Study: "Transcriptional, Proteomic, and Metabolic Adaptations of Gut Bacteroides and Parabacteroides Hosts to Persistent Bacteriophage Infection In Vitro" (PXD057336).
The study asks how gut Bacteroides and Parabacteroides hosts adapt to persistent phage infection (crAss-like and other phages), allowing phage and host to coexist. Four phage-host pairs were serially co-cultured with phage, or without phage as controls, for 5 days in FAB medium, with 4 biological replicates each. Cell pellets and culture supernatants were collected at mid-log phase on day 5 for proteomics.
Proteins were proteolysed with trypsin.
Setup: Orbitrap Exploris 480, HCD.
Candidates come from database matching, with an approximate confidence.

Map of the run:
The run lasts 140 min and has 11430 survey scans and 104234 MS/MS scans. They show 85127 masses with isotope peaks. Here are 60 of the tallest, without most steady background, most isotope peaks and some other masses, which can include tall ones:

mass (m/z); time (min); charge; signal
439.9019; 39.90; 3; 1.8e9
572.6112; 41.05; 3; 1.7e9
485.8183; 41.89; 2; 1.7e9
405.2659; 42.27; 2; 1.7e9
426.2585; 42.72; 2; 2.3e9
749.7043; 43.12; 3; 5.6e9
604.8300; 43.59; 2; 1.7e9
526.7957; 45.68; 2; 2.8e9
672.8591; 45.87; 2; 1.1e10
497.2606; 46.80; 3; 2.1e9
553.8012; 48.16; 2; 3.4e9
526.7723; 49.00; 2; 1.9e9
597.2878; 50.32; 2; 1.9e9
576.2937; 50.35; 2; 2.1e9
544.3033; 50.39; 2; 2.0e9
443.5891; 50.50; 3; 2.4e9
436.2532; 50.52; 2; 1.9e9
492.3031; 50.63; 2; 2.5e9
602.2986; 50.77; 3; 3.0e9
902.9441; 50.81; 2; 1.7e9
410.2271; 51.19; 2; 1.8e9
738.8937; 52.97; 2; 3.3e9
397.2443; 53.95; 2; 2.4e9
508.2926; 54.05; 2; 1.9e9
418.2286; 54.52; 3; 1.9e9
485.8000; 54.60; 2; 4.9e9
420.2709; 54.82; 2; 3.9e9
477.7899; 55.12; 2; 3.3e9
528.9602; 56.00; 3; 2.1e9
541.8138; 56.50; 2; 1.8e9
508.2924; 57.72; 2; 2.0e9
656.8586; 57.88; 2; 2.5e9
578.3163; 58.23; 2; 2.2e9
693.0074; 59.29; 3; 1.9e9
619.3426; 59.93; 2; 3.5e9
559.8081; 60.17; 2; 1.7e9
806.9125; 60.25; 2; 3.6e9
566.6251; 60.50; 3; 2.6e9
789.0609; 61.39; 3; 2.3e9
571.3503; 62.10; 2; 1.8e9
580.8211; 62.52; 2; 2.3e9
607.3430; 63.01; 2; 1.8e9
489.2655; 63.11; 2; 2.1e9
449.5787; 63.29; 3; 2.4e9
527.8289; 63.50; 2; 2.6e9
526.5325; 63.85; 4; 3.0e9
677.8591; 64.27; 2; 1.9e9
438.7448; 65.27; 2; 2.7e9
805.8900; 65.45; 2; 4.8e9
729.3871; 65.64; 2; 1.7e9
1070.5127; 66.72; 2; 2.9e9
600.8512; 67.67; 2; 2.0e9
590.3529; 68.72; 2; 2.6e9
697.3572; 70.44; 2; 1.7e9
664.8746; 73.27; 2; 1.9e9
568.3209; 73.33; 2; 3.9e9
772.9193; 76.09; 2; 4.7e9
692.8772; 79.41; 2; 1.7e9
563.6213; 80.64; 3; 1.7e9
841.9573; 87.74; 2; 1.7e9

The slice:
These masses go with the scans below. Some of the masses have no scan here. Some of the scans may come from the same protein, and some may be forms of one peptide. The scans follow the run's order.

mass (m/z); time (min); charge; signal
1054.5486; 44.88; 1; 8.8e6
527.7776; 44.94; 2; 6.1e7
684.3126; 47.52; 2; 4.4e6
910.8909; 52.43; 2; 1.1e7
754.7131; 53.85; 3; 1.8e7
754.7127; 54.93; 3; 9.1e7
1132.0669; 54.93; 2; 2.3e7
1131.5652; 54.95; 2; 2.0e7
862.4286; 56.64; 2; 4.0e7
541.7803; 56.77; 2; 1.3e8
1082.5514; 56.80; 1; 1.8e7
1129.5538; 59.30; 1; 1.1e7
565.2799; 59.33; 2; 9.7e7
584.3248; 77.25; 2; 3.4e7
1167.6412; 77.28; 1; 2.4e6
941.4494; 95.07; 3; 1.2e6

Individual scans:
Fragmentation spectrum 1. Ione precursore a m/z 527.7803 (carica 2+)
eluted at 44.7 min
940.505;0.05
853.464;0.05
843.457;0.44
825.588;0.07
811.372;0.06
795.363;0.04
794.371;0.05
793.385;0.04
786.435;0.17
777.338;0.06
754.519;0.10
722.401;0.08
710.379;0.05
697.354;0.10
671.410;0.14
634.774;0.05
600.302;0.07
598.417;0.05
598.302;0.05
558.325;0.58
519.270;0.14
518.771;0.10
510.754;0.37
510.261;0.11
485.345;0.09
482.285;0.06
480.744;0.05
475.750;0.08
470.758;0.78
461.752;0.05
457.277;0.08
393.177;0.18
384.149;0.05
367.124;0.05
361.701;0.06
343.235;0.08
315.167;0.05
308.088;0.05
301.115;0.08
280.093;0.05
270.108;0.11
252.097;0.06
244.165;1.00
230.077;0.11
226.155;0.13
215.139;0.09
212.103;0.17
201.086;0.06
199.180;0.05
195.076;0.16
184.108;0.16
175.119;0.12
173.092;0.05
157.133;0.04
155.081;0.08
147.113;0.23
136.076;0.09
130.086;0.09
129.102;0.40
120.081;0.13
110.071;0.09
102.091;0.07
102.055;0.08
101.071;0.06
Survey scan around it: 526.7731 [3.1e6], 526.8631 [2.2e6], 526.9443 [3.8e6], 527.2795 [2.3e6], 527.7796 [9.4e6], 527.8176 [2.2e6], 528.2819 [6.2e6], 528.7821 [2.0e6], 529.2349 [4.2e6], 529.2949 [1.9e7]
Sequence: NPGDITNVPK
Reliability: very strong, 99%
From: TonB-dependent receptor (DWX27_11340, A0AAQ0LMB8, Bacteroides intestinalis)
Ion assignments:
- 147.113: y1
- 244.165: y2
- 343.235: y3
- 457.277: y4
- 558.325: y5
- 671.410: y6
- 786.435: y7
- 843.457: y8
- 940.505: y9
- 470.758: y9(2+)
- 212.103: b2
- 384.149: b4
- 129.102: y1-H2O
- 130.086: y1-NH3
- 226.155: y2-H2O
- 461.752: y9-H2O(2+)
- 195.076: b2-NH3
- 252.097: b3-NH3
- 367.124: b4-NH3
- 793.385: b8-H2O
- 794.371: b8-NH3
- 184.108: a2
- 518.771: precursor-H2O(2+)
- 519.270: precursor-NH3(2+)
- 155.081: internal PG
- 215.139: internal IT
- 270.108: internal PGD
- 315.167: internal TNV

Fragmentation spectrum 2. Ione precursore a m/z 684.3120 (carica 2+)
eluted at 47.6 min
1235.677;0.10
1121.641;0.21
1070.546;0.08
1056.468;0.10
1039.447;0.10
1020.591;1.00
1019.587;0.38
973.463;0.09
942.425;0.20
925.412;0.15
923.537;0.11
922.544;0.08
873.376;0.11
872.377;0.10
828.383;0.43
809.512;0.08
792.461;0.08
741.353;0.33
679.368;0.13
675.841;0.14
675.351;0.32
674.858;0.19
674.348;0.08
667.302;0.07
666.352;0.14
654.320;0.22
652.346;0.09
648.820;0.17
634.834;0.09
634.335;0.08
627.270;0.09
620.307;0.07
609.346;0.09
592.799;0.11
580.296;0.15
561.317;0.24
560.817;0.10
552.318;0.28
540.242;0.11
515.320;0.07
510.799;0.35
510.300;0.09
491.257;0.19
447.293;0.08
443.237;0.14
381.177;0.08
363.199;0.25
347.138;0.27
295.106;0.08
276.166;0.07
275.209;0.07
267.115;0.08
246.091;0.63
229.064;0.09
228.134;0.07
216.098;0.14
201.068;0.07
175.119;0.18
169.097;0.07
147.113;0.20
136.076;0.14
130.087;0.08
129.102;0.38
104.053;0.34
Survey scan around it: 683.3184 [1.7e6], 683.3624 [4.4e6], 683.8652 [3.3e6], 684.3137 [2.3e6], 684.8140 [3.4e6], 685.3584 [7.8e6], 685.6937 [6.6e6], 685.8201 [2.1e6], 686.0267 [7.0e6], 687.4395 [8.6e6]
Sequence: [Gln->pyro-Glu]-QSINNSSYQSTR
Reliability: very strong, 99%
From: TonB-dependent receptor (DWX27_11340, A0AAQ0LMB8, Bacteroides intestinalis)
Ion assignments:
- 175.119: y1
- 276.166: y2
- 363.199: y3
- 491.257: y4
- 654.320: y5
- 741.353: y6
- 828.383: y7
- 942.425: y8
- 1056.468: y9
- 540.242: b5
- 627.270: b6
- 1039.447: y9-NH3
- 136.076: immonium Y

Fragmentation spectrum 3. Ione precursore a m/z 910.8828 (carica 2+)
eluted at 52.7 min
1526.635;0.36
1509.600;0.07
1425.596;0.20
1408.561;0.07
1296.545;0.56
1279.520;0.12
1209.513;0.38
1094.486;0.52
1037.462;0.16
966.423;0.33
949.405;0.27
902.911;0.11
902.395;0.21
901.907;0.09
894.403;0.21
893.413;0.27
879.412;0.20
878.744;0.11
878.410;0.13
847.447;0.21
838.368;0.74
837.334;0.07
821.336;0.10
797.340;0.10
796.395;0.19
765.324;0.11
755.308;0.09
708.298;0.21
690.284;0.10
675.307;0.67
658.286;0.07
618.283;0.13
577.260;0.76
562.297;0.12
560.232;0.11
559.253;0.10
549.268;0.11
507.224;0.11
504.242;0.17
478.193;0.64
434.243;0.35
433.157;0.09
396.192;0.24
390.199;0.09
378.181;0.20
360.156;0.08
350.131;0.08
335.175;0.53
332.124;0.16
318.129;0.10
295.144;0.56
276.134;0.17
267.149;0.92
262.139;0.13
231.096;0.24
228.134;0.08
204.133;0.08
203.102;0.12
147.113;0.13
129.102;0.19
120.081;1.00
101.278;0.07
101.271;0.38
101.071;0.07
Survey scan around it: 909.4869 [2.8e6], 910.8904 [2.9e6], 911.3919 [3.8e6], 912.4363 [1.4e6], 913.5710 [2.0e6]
Sequence: FFTESDGAQYGNNQDK
Reliability: strong, 90%
From: TonB-dependent receptor (DWX27_11340, A0AAQ0LMB8, Bacteroides intestinalis)
Ion assignments:
- 147.113: y1
- 262.139: y2
- 390.199: y3
- 504.242: y4
- 618.283: y5
- 675.307: y6
- 838.368: y7
- 966.423: y8
- 1037.462: y9
- 1094.486: y10
- 1209.513: y11
- 1296.545: y12
- 1425.596: y13
- 1526.635: y14
- 295.144: b2
- 396.192: b3
- 129.102: y1-H2O
- 658.286: y6-NH3
- 821.336: y7-NH3
- 949.405: y8-NH3
- 1279.520: y12-NH3
- 1408.561: y13-NH3
- 1509.600: y14-NH3
- 755.308: y14-NH3(2+)
- 378.181: b3-H2O
- 507.224: b4-H2O
- 837.334: b8-H2O
- 267.149: a2
- 203.102: internal TE-CO
- 231.096: internal TE
- 318.129: internal TES
- 433.157: internal TESD
- 101.071: immonium Q
- 120.081: immonium F

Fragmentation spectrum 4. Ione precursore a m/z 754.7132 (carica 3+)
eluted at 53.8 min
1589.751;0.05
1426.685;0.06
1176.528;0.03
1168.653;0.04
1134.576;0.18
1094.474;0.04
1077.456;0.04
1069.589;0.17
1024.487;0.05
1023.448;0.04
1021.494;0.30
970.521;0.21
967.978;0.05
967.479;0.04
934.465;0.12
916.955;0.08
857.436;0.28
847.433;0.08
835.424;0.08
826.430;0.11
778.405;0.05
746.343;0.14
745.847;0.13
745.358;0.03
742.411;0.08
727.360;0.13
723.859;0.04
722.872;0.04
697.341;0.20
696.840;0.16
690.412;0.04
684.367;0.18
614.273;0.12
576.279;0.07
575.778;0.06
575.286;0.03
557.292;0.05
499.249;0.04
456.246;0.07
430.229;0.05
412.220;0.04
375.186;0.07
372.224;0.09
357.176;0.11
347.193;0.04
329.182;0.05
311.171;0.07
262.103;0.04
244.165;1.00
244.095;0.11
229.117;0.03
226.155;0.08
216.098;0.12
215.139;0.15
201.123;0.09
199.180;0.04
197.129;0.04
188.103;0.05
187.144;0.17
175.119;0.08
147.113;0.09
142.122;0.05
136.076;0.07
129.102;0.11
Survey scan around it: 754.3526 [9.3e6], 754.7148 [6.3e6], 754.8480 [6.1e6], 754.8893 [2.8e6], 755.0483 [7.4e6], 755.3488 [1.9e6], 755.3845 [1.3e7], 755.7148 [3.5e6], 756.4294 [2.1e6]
Sequence: ITNTYNSNDAVVLDGKTPDPK
Reliability: very strong, 99%
From: TonB-dependent receptor (DWX27_11340, A0AAQ0LMB8, Bacteroides intestinalis)
Ion assignments:
- 147.113: y1
- 244.165: y2
- 456.246: y4
- 557.292: y5
- 742.411: y7
- 857.436: y8
- 970.521: y9
- 1069.589: y10
- 1168.653: y11
- 778.405: y15(2+)
- 835.424: y16(2+)
- 916.955: y17(2+)
- 967.479: y18(2+)
- 215.139: b2
- 329.182: b3
- 430.229: b4
- 1094.474: b10
- 129.102: y1-H2O
- 226.155: y2-H2O
- 197.129: b2-H2O
- 311.171: b3-H2O
- 412.220: b4-H2O
- 575.286: b5-H2O
- 1077.456: b10-NH3
- 187.144: a2
- 188.103: internal TN-CO
- 201.123: internal LD-CO
- 216.098: internal TN
- 229.117: internal LD
- 136.076: immonium Y
- 967.978: y18(2+) iso1

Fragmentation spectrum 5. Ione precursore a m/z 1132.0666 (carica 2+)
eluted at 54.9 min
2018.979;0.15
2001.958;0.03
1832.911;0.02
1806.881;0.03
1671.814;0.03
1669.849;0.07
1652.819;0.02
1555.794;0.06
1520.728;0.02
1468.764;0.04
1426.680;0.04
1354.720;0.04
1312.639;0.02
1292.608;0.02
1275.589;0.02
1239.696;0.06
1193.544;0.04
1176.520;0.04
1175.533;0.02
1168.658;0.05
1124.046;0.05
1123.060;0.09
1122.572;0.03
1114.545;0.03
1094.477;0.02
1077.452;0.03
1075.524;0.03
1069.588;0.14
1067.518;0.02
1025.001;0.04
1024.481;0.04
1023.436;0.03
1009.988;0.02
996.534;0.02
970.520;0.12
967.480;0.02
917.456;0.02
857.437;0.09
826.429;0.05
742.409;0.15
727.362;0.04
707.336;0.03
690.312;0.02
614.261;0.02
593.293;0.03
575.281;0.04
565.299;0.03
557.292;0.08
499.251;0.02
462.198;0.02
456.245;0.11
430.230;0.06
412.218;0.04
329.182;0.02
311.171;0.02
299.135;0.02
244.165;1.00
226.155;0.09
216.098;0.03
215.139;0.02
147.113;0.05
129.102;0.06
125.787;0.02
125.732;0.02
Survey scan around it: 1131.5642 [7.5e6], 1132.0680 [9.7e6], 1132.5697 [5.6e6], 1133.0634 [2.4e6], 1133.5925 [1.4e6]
Sequence: ITNTYNSNDAVVLDGKTPDPK isolated at M+1
Reliability: very strong, 99%
From: TonB-dependent receptor (DWX27_11340, A0AAQ0LMB8, Bacteroides intestinalis)
Ion assignments:
- 147.113: y1
- 244.165: y2
- 456.245: y4
- 557.292: y5
- 742.409: y7
- 857.437: y8
- 970.520: y9
- 1069.588: y10
- 1168.658: y11
- 1239.696: y12
- 1354.720: y13
- 1468.764: y14
- 1555.794: y15
- 1669.849: y16
- 1832.911: y17
- 967.480: y18(2+)
- 215.139: b2
- 329.182: b3
- 430.230: b4
- 593.293: b5
- 707.336: b6
- 1023.436: b9
- 1094.477: b10
- 1193.544: b11
- 1292.608: b12
- 1520.728: b14
- 1806.881: b17
- 2018.979: b19
- 1009.988: b19(2+)
- 129.102: y1-H2O
- 226.155: y2-H2O
- 1652.819: y16-NH3
- 311.171: b3-H2O
- 412.218: b4-H2O
- 575.281: b5-H2O
- 690.312: b6-NH3
- 1077.452: b10-NH3
- 1175.533: b11-H2O
- 1176.520: b11-NH3
- 1275.589: b12-NH3
- 565.299: a5
- 1123.060: precursor-NH3(2+)
- 216.098: internal TN

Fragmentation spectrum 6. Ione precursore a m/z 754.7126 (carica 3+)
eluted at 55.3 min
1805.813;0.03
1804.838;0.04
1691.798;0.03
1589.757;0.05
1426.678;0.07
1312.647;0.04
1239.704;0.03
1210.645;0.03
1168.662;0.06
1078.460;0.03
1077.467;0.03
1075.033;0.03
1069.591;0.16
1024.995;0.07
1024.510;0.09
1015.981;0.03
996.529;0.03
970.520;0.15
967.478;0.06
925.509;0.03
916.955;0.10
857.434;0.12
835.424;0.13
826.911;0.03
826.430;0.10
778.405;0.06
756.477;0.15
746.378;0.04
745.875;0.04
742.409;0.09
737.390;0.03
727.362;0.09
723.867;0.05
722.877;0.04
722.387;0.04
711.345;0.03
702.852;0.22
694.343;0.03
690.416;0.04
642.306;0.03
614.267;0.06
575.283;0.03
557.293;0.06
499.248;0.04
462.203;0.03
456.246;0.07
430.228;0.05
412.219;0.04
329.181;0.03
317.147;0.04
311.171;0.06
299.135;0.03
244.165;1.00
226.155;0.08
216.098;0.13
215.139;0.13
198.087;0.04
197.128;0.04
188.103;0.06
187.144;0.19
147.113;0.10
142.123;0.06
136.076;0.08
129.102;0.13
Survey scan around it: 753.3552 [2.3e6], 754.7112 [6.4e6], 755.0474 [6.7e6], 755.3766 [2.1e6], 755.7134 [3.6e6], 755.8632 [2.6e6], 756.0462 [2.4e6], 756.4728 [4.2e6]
Same precursor as scan 4. Recurring here: scan 4's y8, y9, y10, y11, y15(2+), y16(2+), y17(2+) and y18(2+).
Sequence: ITNTYNSNDAVVLDGKTPDPK
Reliability: very strong, 99%
From: TonB-dependent receptor (DWX27_11340, A0AAQ0LMB8, Bacteroides intestinalis)
Ion assignments:
- 147.113: y1
- 244.165: y2
- 456.246: y4
- 557.293: y5
- 742.409: y7
- 857.434: y8
- 970.520: y9
- 1069.591: y10
- 1168.662: y11
- 1239.704: y12
- 778.405: y15(2+)
- 835.424: y16(2+)
- 916.955: y17(2+)
- 967.478: y18(2+)
- 1024.510: y19(2+)
- 1075.033: y20(2+)
- 215.139: b2
- 329.181: b3
- 430.228: b4
- 129.102: y1-H2O
- 226.155: y2-H2O
- 826.911: y16-NH3(2+)
- 1015.981: y19-NH3(2+)
- 197.128: b2-H2O
- 311.171: b3-H2O
- 412.219: b4-H2O
- 575.283: b5-H2O
- 187.144: a2
- 188.103: internal TN-CO
- 198.087: internal TN-H2O
- 216.098: internal TN
- 299.135: internal TNT-H2O
- 317.147: internal TNT
- 136.076: immonium Y

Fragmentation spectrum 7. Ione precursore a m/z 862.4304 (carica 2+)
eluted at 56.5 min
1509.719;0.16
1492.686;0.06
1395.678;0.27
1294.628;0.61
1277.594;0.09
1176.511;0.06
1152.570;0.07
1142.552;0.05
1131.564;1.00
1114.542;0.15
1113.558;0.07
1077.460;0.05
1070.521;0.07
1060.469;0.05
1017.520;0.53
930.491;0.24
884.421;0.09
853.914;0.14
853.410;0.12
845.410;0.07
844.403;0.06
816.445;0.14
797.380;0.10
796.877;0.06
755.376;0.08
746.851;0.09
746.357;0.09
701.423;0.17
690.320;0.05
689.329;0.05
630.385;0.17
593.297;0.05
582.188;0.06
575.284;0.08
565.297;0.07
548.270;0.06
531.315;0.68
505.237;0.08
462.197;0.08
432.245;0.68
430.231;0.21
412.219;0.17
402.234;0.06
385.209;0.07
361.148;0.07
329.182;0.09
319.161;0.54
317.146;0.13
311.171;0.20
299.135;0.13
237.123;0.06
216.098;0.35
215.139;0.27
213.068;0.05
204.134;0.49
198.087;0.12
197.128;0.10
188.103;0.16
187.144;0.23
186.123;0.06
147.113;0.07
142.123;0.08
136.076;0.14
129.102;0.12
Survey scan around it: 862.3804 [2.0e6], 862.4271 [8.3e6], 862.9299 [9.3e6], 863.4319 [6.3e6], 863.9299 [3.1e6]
Compared with scan 6, this peptide measures about 538.27 Da lighter. Shared peaks include that scan's b2, b3, b4 and y1. Moved by the same mass: that scan's y7 to 204.134 (y2 here), y8 to 319.161 (y3 here), y9 to 432.245 (y4 here), y10 to 531.315 (y5 here), y11 to 630.385 (y6 here).
Sequence: ITNTYNSNDAVVLDGK
Reliability: very strong, 99%
From: TonB-dependent receptor (DWX27_11340, A0AAQ0LMB8, Bacteroides intestinalis)
Ion assignments:
- 147.113: y1
- 204.134: y2
- 319.161: y3
- 432.245: y4
- 531.315: y5
- 630.385: y6
- 701.423: y7
- 816.445: y8
- 930.491: y9
- 1017.520: y10
- 1131.564: y11
- 1294.628: y12
- 1395.678: y13
- 1509.719: y14
- 215.139: b2
- 329.182: b3
- 430.231: b4
- 593.297: b5
- 129.102: y1-H2O
- 186.123: y2-H2O
- 1113.558: y11-H2O
- 1114.542: y11-NH3
- 1277.594: y12-NH3
- 1492.686: y14-NH3
- 746.357: y14-H2O(2+)
- 746.851: y14-NH3(2+)
- 796.877: y15-H2O(2+)
- 797.380: y15-NH3(2+)
- 197.128: b2-H2O
- 311.171: b3-H2O
- 412.219: b4-H2O
- 575.284: b5-H2O
- 689.329: b6-H2O
- 1176.511: b11-NH3
- 187.144: a2
- 402.234: a4
- 565.297: a5
- 853.914: precursor-NH3(2+)
- 188.103: internal TN-CO
- 198.087: internal TN-H2O
- 216.098: internal TN
- 299.135: internal TNT-H2O
- 317.146: internal TNT
- 385.209: internal DAVV
- 136.076: immonium Y

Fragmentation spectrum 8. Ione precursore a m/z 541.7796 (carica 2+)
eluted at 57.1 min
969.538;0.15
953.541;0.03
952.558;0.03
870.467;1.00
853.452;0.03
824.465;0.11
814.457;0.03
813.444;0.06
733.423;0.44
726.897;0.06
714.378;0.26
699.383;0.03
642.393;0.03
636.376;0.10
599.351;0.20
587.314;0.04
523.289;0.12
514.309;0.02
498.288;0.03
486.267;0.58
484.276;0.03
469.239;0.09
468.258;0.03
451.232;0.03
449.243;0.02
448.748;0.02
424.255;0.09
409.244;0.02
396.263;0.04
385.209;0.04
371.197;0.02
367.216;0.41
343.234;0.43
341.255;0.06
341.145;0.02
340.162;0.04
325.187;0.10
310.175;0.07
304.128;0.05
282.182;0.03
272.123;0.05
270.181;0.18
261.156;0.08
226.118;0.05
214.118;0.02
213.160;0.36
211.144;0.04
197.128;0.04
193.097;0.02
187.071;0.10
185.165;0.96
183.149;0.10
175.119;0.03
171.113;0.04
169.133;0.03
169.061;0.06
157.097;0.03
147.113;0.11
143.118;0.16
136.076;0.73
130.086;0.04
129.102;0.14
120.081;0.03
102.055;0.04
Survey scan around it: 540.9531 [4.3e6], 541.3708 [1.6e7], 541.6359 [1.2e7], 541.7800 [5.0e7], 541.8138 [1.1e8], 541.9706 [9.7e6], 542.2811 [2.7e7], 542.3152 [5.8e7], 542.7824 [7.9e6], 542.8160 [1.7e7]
Sequence: EGYPINVYK
Reliability: very strong, 99%
From: TonB-dependent receptor (DWX27_11340, A0AAQ0LMB8, Bacteroides intestinalis)
Ion assignments:
- 147.113: y1
- 310.175: y2
- 409.244: y3
- 523.289: y4
- 636.376: y5
- 733.423: y6
- 367.216: y6(2+)
- 448.748: y7(2+)
- 187.071: b2
- 129.102: y1-H2O
- 130.086: y1-NH3
- 169.061: b2-H2O
- 102.055: a1
- 325.187: internal PIN
- 424.255: internal PINV
- 587.314: internal PINVY
- 136.076: immonium Y
Probably co-isolated: IVGVDLPQNK/2 at m/z 541.81, with b2 213.160, y2 261.156, b3 270.181, b5 484.276, y4 486.267, y5 599.351, y6 714.378, y7 813.444, y8 870.467, y9 969.538

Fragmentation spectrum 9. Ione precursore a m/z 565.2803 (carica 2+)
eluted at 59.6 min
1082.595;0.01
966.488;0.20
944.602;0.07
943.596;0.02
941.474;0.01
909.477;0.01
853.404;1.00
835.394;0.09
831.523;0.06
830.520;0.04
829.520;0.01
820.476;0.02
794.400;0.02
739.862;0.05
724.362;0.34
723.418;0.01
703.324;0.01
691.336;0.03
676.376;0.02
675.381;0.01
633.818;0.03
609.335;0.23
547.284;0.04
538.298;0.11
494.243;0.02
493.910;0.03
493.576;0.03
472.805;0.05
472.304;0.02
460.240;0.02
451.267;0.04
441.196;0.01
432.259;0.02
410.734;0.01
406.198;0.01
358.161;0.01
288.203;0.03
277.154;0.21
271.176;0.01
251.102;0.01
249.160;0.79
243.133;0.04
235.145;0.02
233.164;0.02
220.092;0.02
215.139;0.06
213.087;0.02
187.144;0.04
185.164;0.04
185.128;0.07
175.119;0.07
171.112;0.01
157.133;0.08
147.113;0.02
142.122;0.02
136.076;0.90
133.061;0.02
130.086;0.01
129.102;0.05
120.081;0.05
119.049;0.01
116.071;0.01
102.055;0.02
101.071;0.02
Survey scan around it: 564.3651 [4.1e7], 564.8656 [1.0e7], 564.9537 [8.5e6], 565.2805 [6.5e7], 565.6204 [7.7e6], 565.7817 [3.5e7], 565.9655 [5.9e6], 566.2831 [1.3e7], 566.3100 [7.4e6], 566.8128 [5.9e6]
Sequence: YLEDASYLR
Reliability: strong, 95%
From: TonB-dependent receptor (DWX27_11340, A0AAQ0LMB8, Bacteroides intestinalis)
Ion assignments:
- 175.119: y1
- 288.203: y2
- 451.267: y3
- 538.298: y4
- 609.335: y5
- 724.362: y6
- 853.404: y7
- 966.488: y8
- 277.154: b2
- 406.198: b3
- 271.176: y2-NH3
- 835.394: y7-H2O
- 249.160: a2
- 215.139: internal LE-CO
- 243.133: internal LE
- 251.102: internal SY
- 358.161: internal LED
- 102.055: immonium E
- 136.076: immonium Y

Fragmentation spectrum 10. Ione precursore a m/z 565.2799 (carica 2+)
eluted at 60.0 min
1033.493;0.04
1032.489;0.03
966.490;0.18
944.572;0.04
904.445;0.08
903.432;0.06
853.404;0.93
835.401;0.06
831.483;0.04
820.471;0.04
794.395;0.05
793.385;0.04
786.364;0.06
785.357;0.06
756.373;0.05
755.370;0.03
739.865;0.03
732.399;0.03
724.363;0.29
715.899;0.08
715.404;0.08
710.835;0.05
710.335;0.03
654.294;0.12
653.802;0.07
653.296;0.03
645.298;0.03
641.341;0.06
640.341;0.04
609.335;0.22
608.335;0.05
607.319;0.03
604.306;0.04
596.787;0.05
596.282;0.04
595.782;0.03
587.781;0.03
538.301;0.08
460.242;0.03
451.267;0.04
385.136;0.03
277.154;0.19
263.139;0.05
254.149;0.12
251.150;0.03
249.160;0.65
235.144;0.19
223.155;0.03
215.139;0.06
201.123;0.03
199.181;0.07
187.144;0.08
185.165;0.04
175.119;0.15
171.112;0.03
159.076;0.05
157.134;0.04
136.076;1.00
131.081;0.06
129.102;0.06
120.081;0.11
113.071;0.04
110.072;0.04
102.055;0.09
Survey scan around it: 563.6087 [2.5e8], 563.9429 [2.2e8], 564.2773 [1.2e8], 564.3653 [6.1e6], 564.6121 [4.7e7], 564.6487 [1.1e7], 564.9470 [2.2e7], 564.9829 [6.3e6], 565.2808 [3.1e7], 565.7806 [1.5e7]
The same precursor as scan 9 and at about the same time. Shared peaks include that scan's b2, y1, y3, y4, y5, y6, y7 and y8.
Sequence: YLEDASYLR
Reliability: strong, 95%
From: TonB-dependent receptor (DWX27_11340, A0AAQ0LMB8, Bacteroides intestinalis)
Ion assignments:
- 175.119: y1
- 451.267: y3
- 538.301: y4
- 609.335: y5
- 724.363: y6
- 853.404: y7
- 966.490: y8
- 277.154: b2
- 835.401: y7-H2O
- 249.160: a2
- 131.081: internal AS-CO
- 159.076: internal AS
- 102.055: immonium E
- 136.076: immonium Y

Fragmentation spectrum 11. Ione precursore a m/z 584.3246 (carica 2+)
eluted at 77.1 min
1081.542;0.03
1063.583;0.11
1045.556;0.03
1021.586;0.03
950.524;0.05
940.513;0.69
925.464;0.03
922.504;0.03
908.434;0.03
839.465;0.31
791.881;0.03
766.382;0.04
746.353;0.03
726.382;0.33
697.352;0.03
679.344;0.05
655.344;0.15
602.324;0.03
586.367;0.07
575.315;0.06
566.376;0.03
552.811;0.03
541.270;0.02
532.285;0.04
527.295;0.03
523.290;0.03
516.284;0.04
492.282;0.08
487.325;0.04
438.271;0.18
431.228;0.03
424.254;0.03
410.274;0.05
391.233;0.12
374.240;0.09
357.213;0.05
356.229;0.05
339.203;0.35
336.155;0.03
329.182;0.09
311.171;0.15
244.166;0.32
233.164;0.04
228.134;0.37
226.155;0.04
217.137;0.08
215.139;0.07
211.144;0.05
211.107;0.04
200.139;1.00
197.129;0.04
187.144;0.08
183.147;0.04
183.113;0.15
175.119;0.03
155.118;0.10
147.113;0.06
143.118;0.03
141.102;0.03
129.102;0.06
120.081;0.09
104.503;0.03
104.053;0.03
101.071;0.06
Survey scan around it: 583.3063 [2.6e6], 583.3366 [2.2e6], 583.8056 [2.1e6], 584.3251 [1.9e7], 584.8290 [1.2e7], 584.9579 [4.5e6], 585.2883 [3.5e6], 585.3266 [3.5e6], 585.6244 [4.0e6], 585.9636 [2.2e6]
Sequence: NLTLAYTFPK
Reliability: very strong, 99%
From: TonB-dependent receptor (DWX27_11340, A0AAQ0LMB8, Bacteroides intestinalis)
Ion assignments:
- 147.113: y1
- 244.166: y2
- 391.233: y3
- 492.282: y4
- 655.344: y5
- 726.382: y6
- 839.465: y7
- 940.513: y8
- 228.134: b2
- 329.182: b3
- 129.102: y1-H2O
- 226.155: y2-H2O
- 922.504: y8-H2O
- 211.107: b2-NH3
- 311.171: b3-H2O
- 424.254: b4-H2O
- 200.139: a2
- 575.315: precursor-H2O(2+)
- 187.144: internal LT-CO
- 197.129: internal LT-H2O
- 215.139: internal LT
- 336.155: internal AYT
- 120.081: immonium F

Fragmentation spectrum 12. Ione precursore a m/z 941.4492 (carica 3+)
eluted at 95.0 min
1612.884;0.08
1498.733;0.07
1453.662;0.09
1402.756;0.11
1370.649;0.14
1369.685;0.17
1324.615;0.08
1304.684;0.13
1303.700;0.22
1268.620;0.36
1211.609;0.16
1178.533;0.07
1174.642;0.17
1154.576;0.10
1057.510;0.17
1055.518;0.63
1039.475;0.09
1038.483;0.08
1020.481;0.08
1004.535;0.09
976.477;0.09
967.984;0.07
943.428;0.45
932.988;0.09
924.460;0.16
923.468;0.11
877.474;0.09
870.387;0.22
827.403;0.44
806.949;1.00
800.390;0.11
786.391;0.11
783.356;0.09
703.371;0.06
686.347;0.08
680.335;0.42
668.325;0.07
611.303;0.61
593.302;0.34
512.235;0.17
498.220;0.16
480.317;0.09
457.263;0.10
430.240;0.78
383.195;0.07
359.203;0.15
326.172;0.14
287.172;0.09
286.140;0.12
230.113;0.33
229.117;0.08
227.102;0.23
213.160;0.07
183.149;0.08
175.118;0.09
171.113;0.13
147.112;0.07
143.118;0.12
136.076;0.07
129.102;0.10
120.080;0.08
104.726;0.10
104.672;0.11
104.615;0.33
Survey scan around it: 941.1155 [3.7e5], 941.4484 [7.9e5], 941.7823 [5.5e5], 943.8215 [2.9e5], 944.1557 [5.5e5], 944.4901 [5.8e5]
Sequence: GLDPEVGDSPAGTGAGATGGVLDFSYPASR isolated at M+1
Reliability: very strong, 99%
From: TonB-dependent receptor (DWX27_11340, A0AAQ0LMB8, Bacteroides intestinalis)
Ion assignments:
- 175.118: y1
- 430.240: y4
- 593.302: y5
- 680.335: y6
- 827.403: y7
- 1055.518: y9
- 1154.576: y10
- 1211.609: y11
- 1268.620: y12
- 1369.685: y13
- 976.477: y21(2+)
- 171.113: b2
- 286.140: b3
- 383.195: b4
- 512.235: b5
- 611.303: b6
- 668.325: b7
- 783.356: b8
- 870.387: b9
- 1038.483: b11
- 1324.615: b15
- 1178.533: b13-H2O
- 143.118: a2
- 213.160: internal VL
- 227.102: internal PE
- 229.117: internal LD
- 230.113: internal AGT
- 326.172: internal LDP
- 498.220: internal PEVGD
- 120.080: immonium F
- 136.076: immonium Y

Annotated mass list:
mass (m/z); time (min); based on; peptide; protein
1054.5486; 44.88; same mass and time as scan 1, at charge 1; NPGDITNVPK; TonB-dependent receptor (A0AAQ0LMB8)
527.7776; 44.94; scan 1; NPGDITNVPK; TonB-dependent receptor (A0AAQ0LMB8)
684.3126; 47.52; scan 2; [Gln->pyro-Glu]-QSINNSSYQSTR; TonB-dependent receptor (A0AAQ0LMB8)
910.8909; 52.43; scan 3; FFTESDGAQYGNNQDK; TonB-dependent receptor (A0AAQ0LMB8)
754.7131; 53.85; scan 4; ITNTYNSNDAVVLDGKTPDPK; TonB-dependent receptor (A0AAQ0LMB8)
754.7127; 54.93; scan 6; ITNTYNSNDAVVLDGKTPDPK; TonB-dependent receptor (A0AAQ0LMB8)
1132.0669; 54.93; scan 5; ITNTYNSNDAVVLDGKTPDPK isolated at M+1; TonB-dependent receptor (A0AAQ0LMB8)
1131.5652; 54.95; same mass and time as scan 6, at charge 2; ITNTYNSNDAVVLDGKTPDPK; TonB-dependent receptor (A0AAQ0LMB8)
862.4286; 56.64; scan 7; ITNTYNSNDAVVLDGK; TonB-dependent receptor (A0AAQ0LMB8)
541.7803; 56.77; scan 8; EGYPINVYK; TonB-dependent receptor (A0AAQ0LMB8)
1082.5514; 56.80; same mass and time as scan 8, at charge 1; EGYPINVYK; TonB-dependent receptor (A0AAQ0LMB8)
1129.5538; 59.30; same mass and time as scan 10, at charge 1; YLEDASYLR; TonB-dependent receptor (A0AAQ0LMB8)
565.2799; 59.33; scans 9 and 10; YLEDASYLR; TonB-dependent receptor (A0AAQ0LMB8)
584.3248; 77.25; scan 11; NLTLAYTFPK; TonB-dependent receptor (A0AAQ0LMB8)
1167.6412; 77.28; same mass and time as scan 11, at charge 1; NLTLAYTFPK; TonB-dependent receptor (A0AAQ0LMB8)
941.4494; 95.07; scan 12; GLDPEVGDSPAGTGAGATGGVLDFSYPASR isolated at M+1; TonB-dependent receptor (A0AAQ0LMB8)

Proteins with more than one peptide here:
- Scans 1, 2, 3, 4, 5, 6, 7, 8, 9, 10, 11 and 12: 9 peptides of TonB-dependent receptor (DWX27_11340, A0AAQ0LMB8, Bacteroides intestinalis). These scans cover residues 777-785, 808-828, 862-877, 886-916, 919-928 and 956-985 of its 995 residues.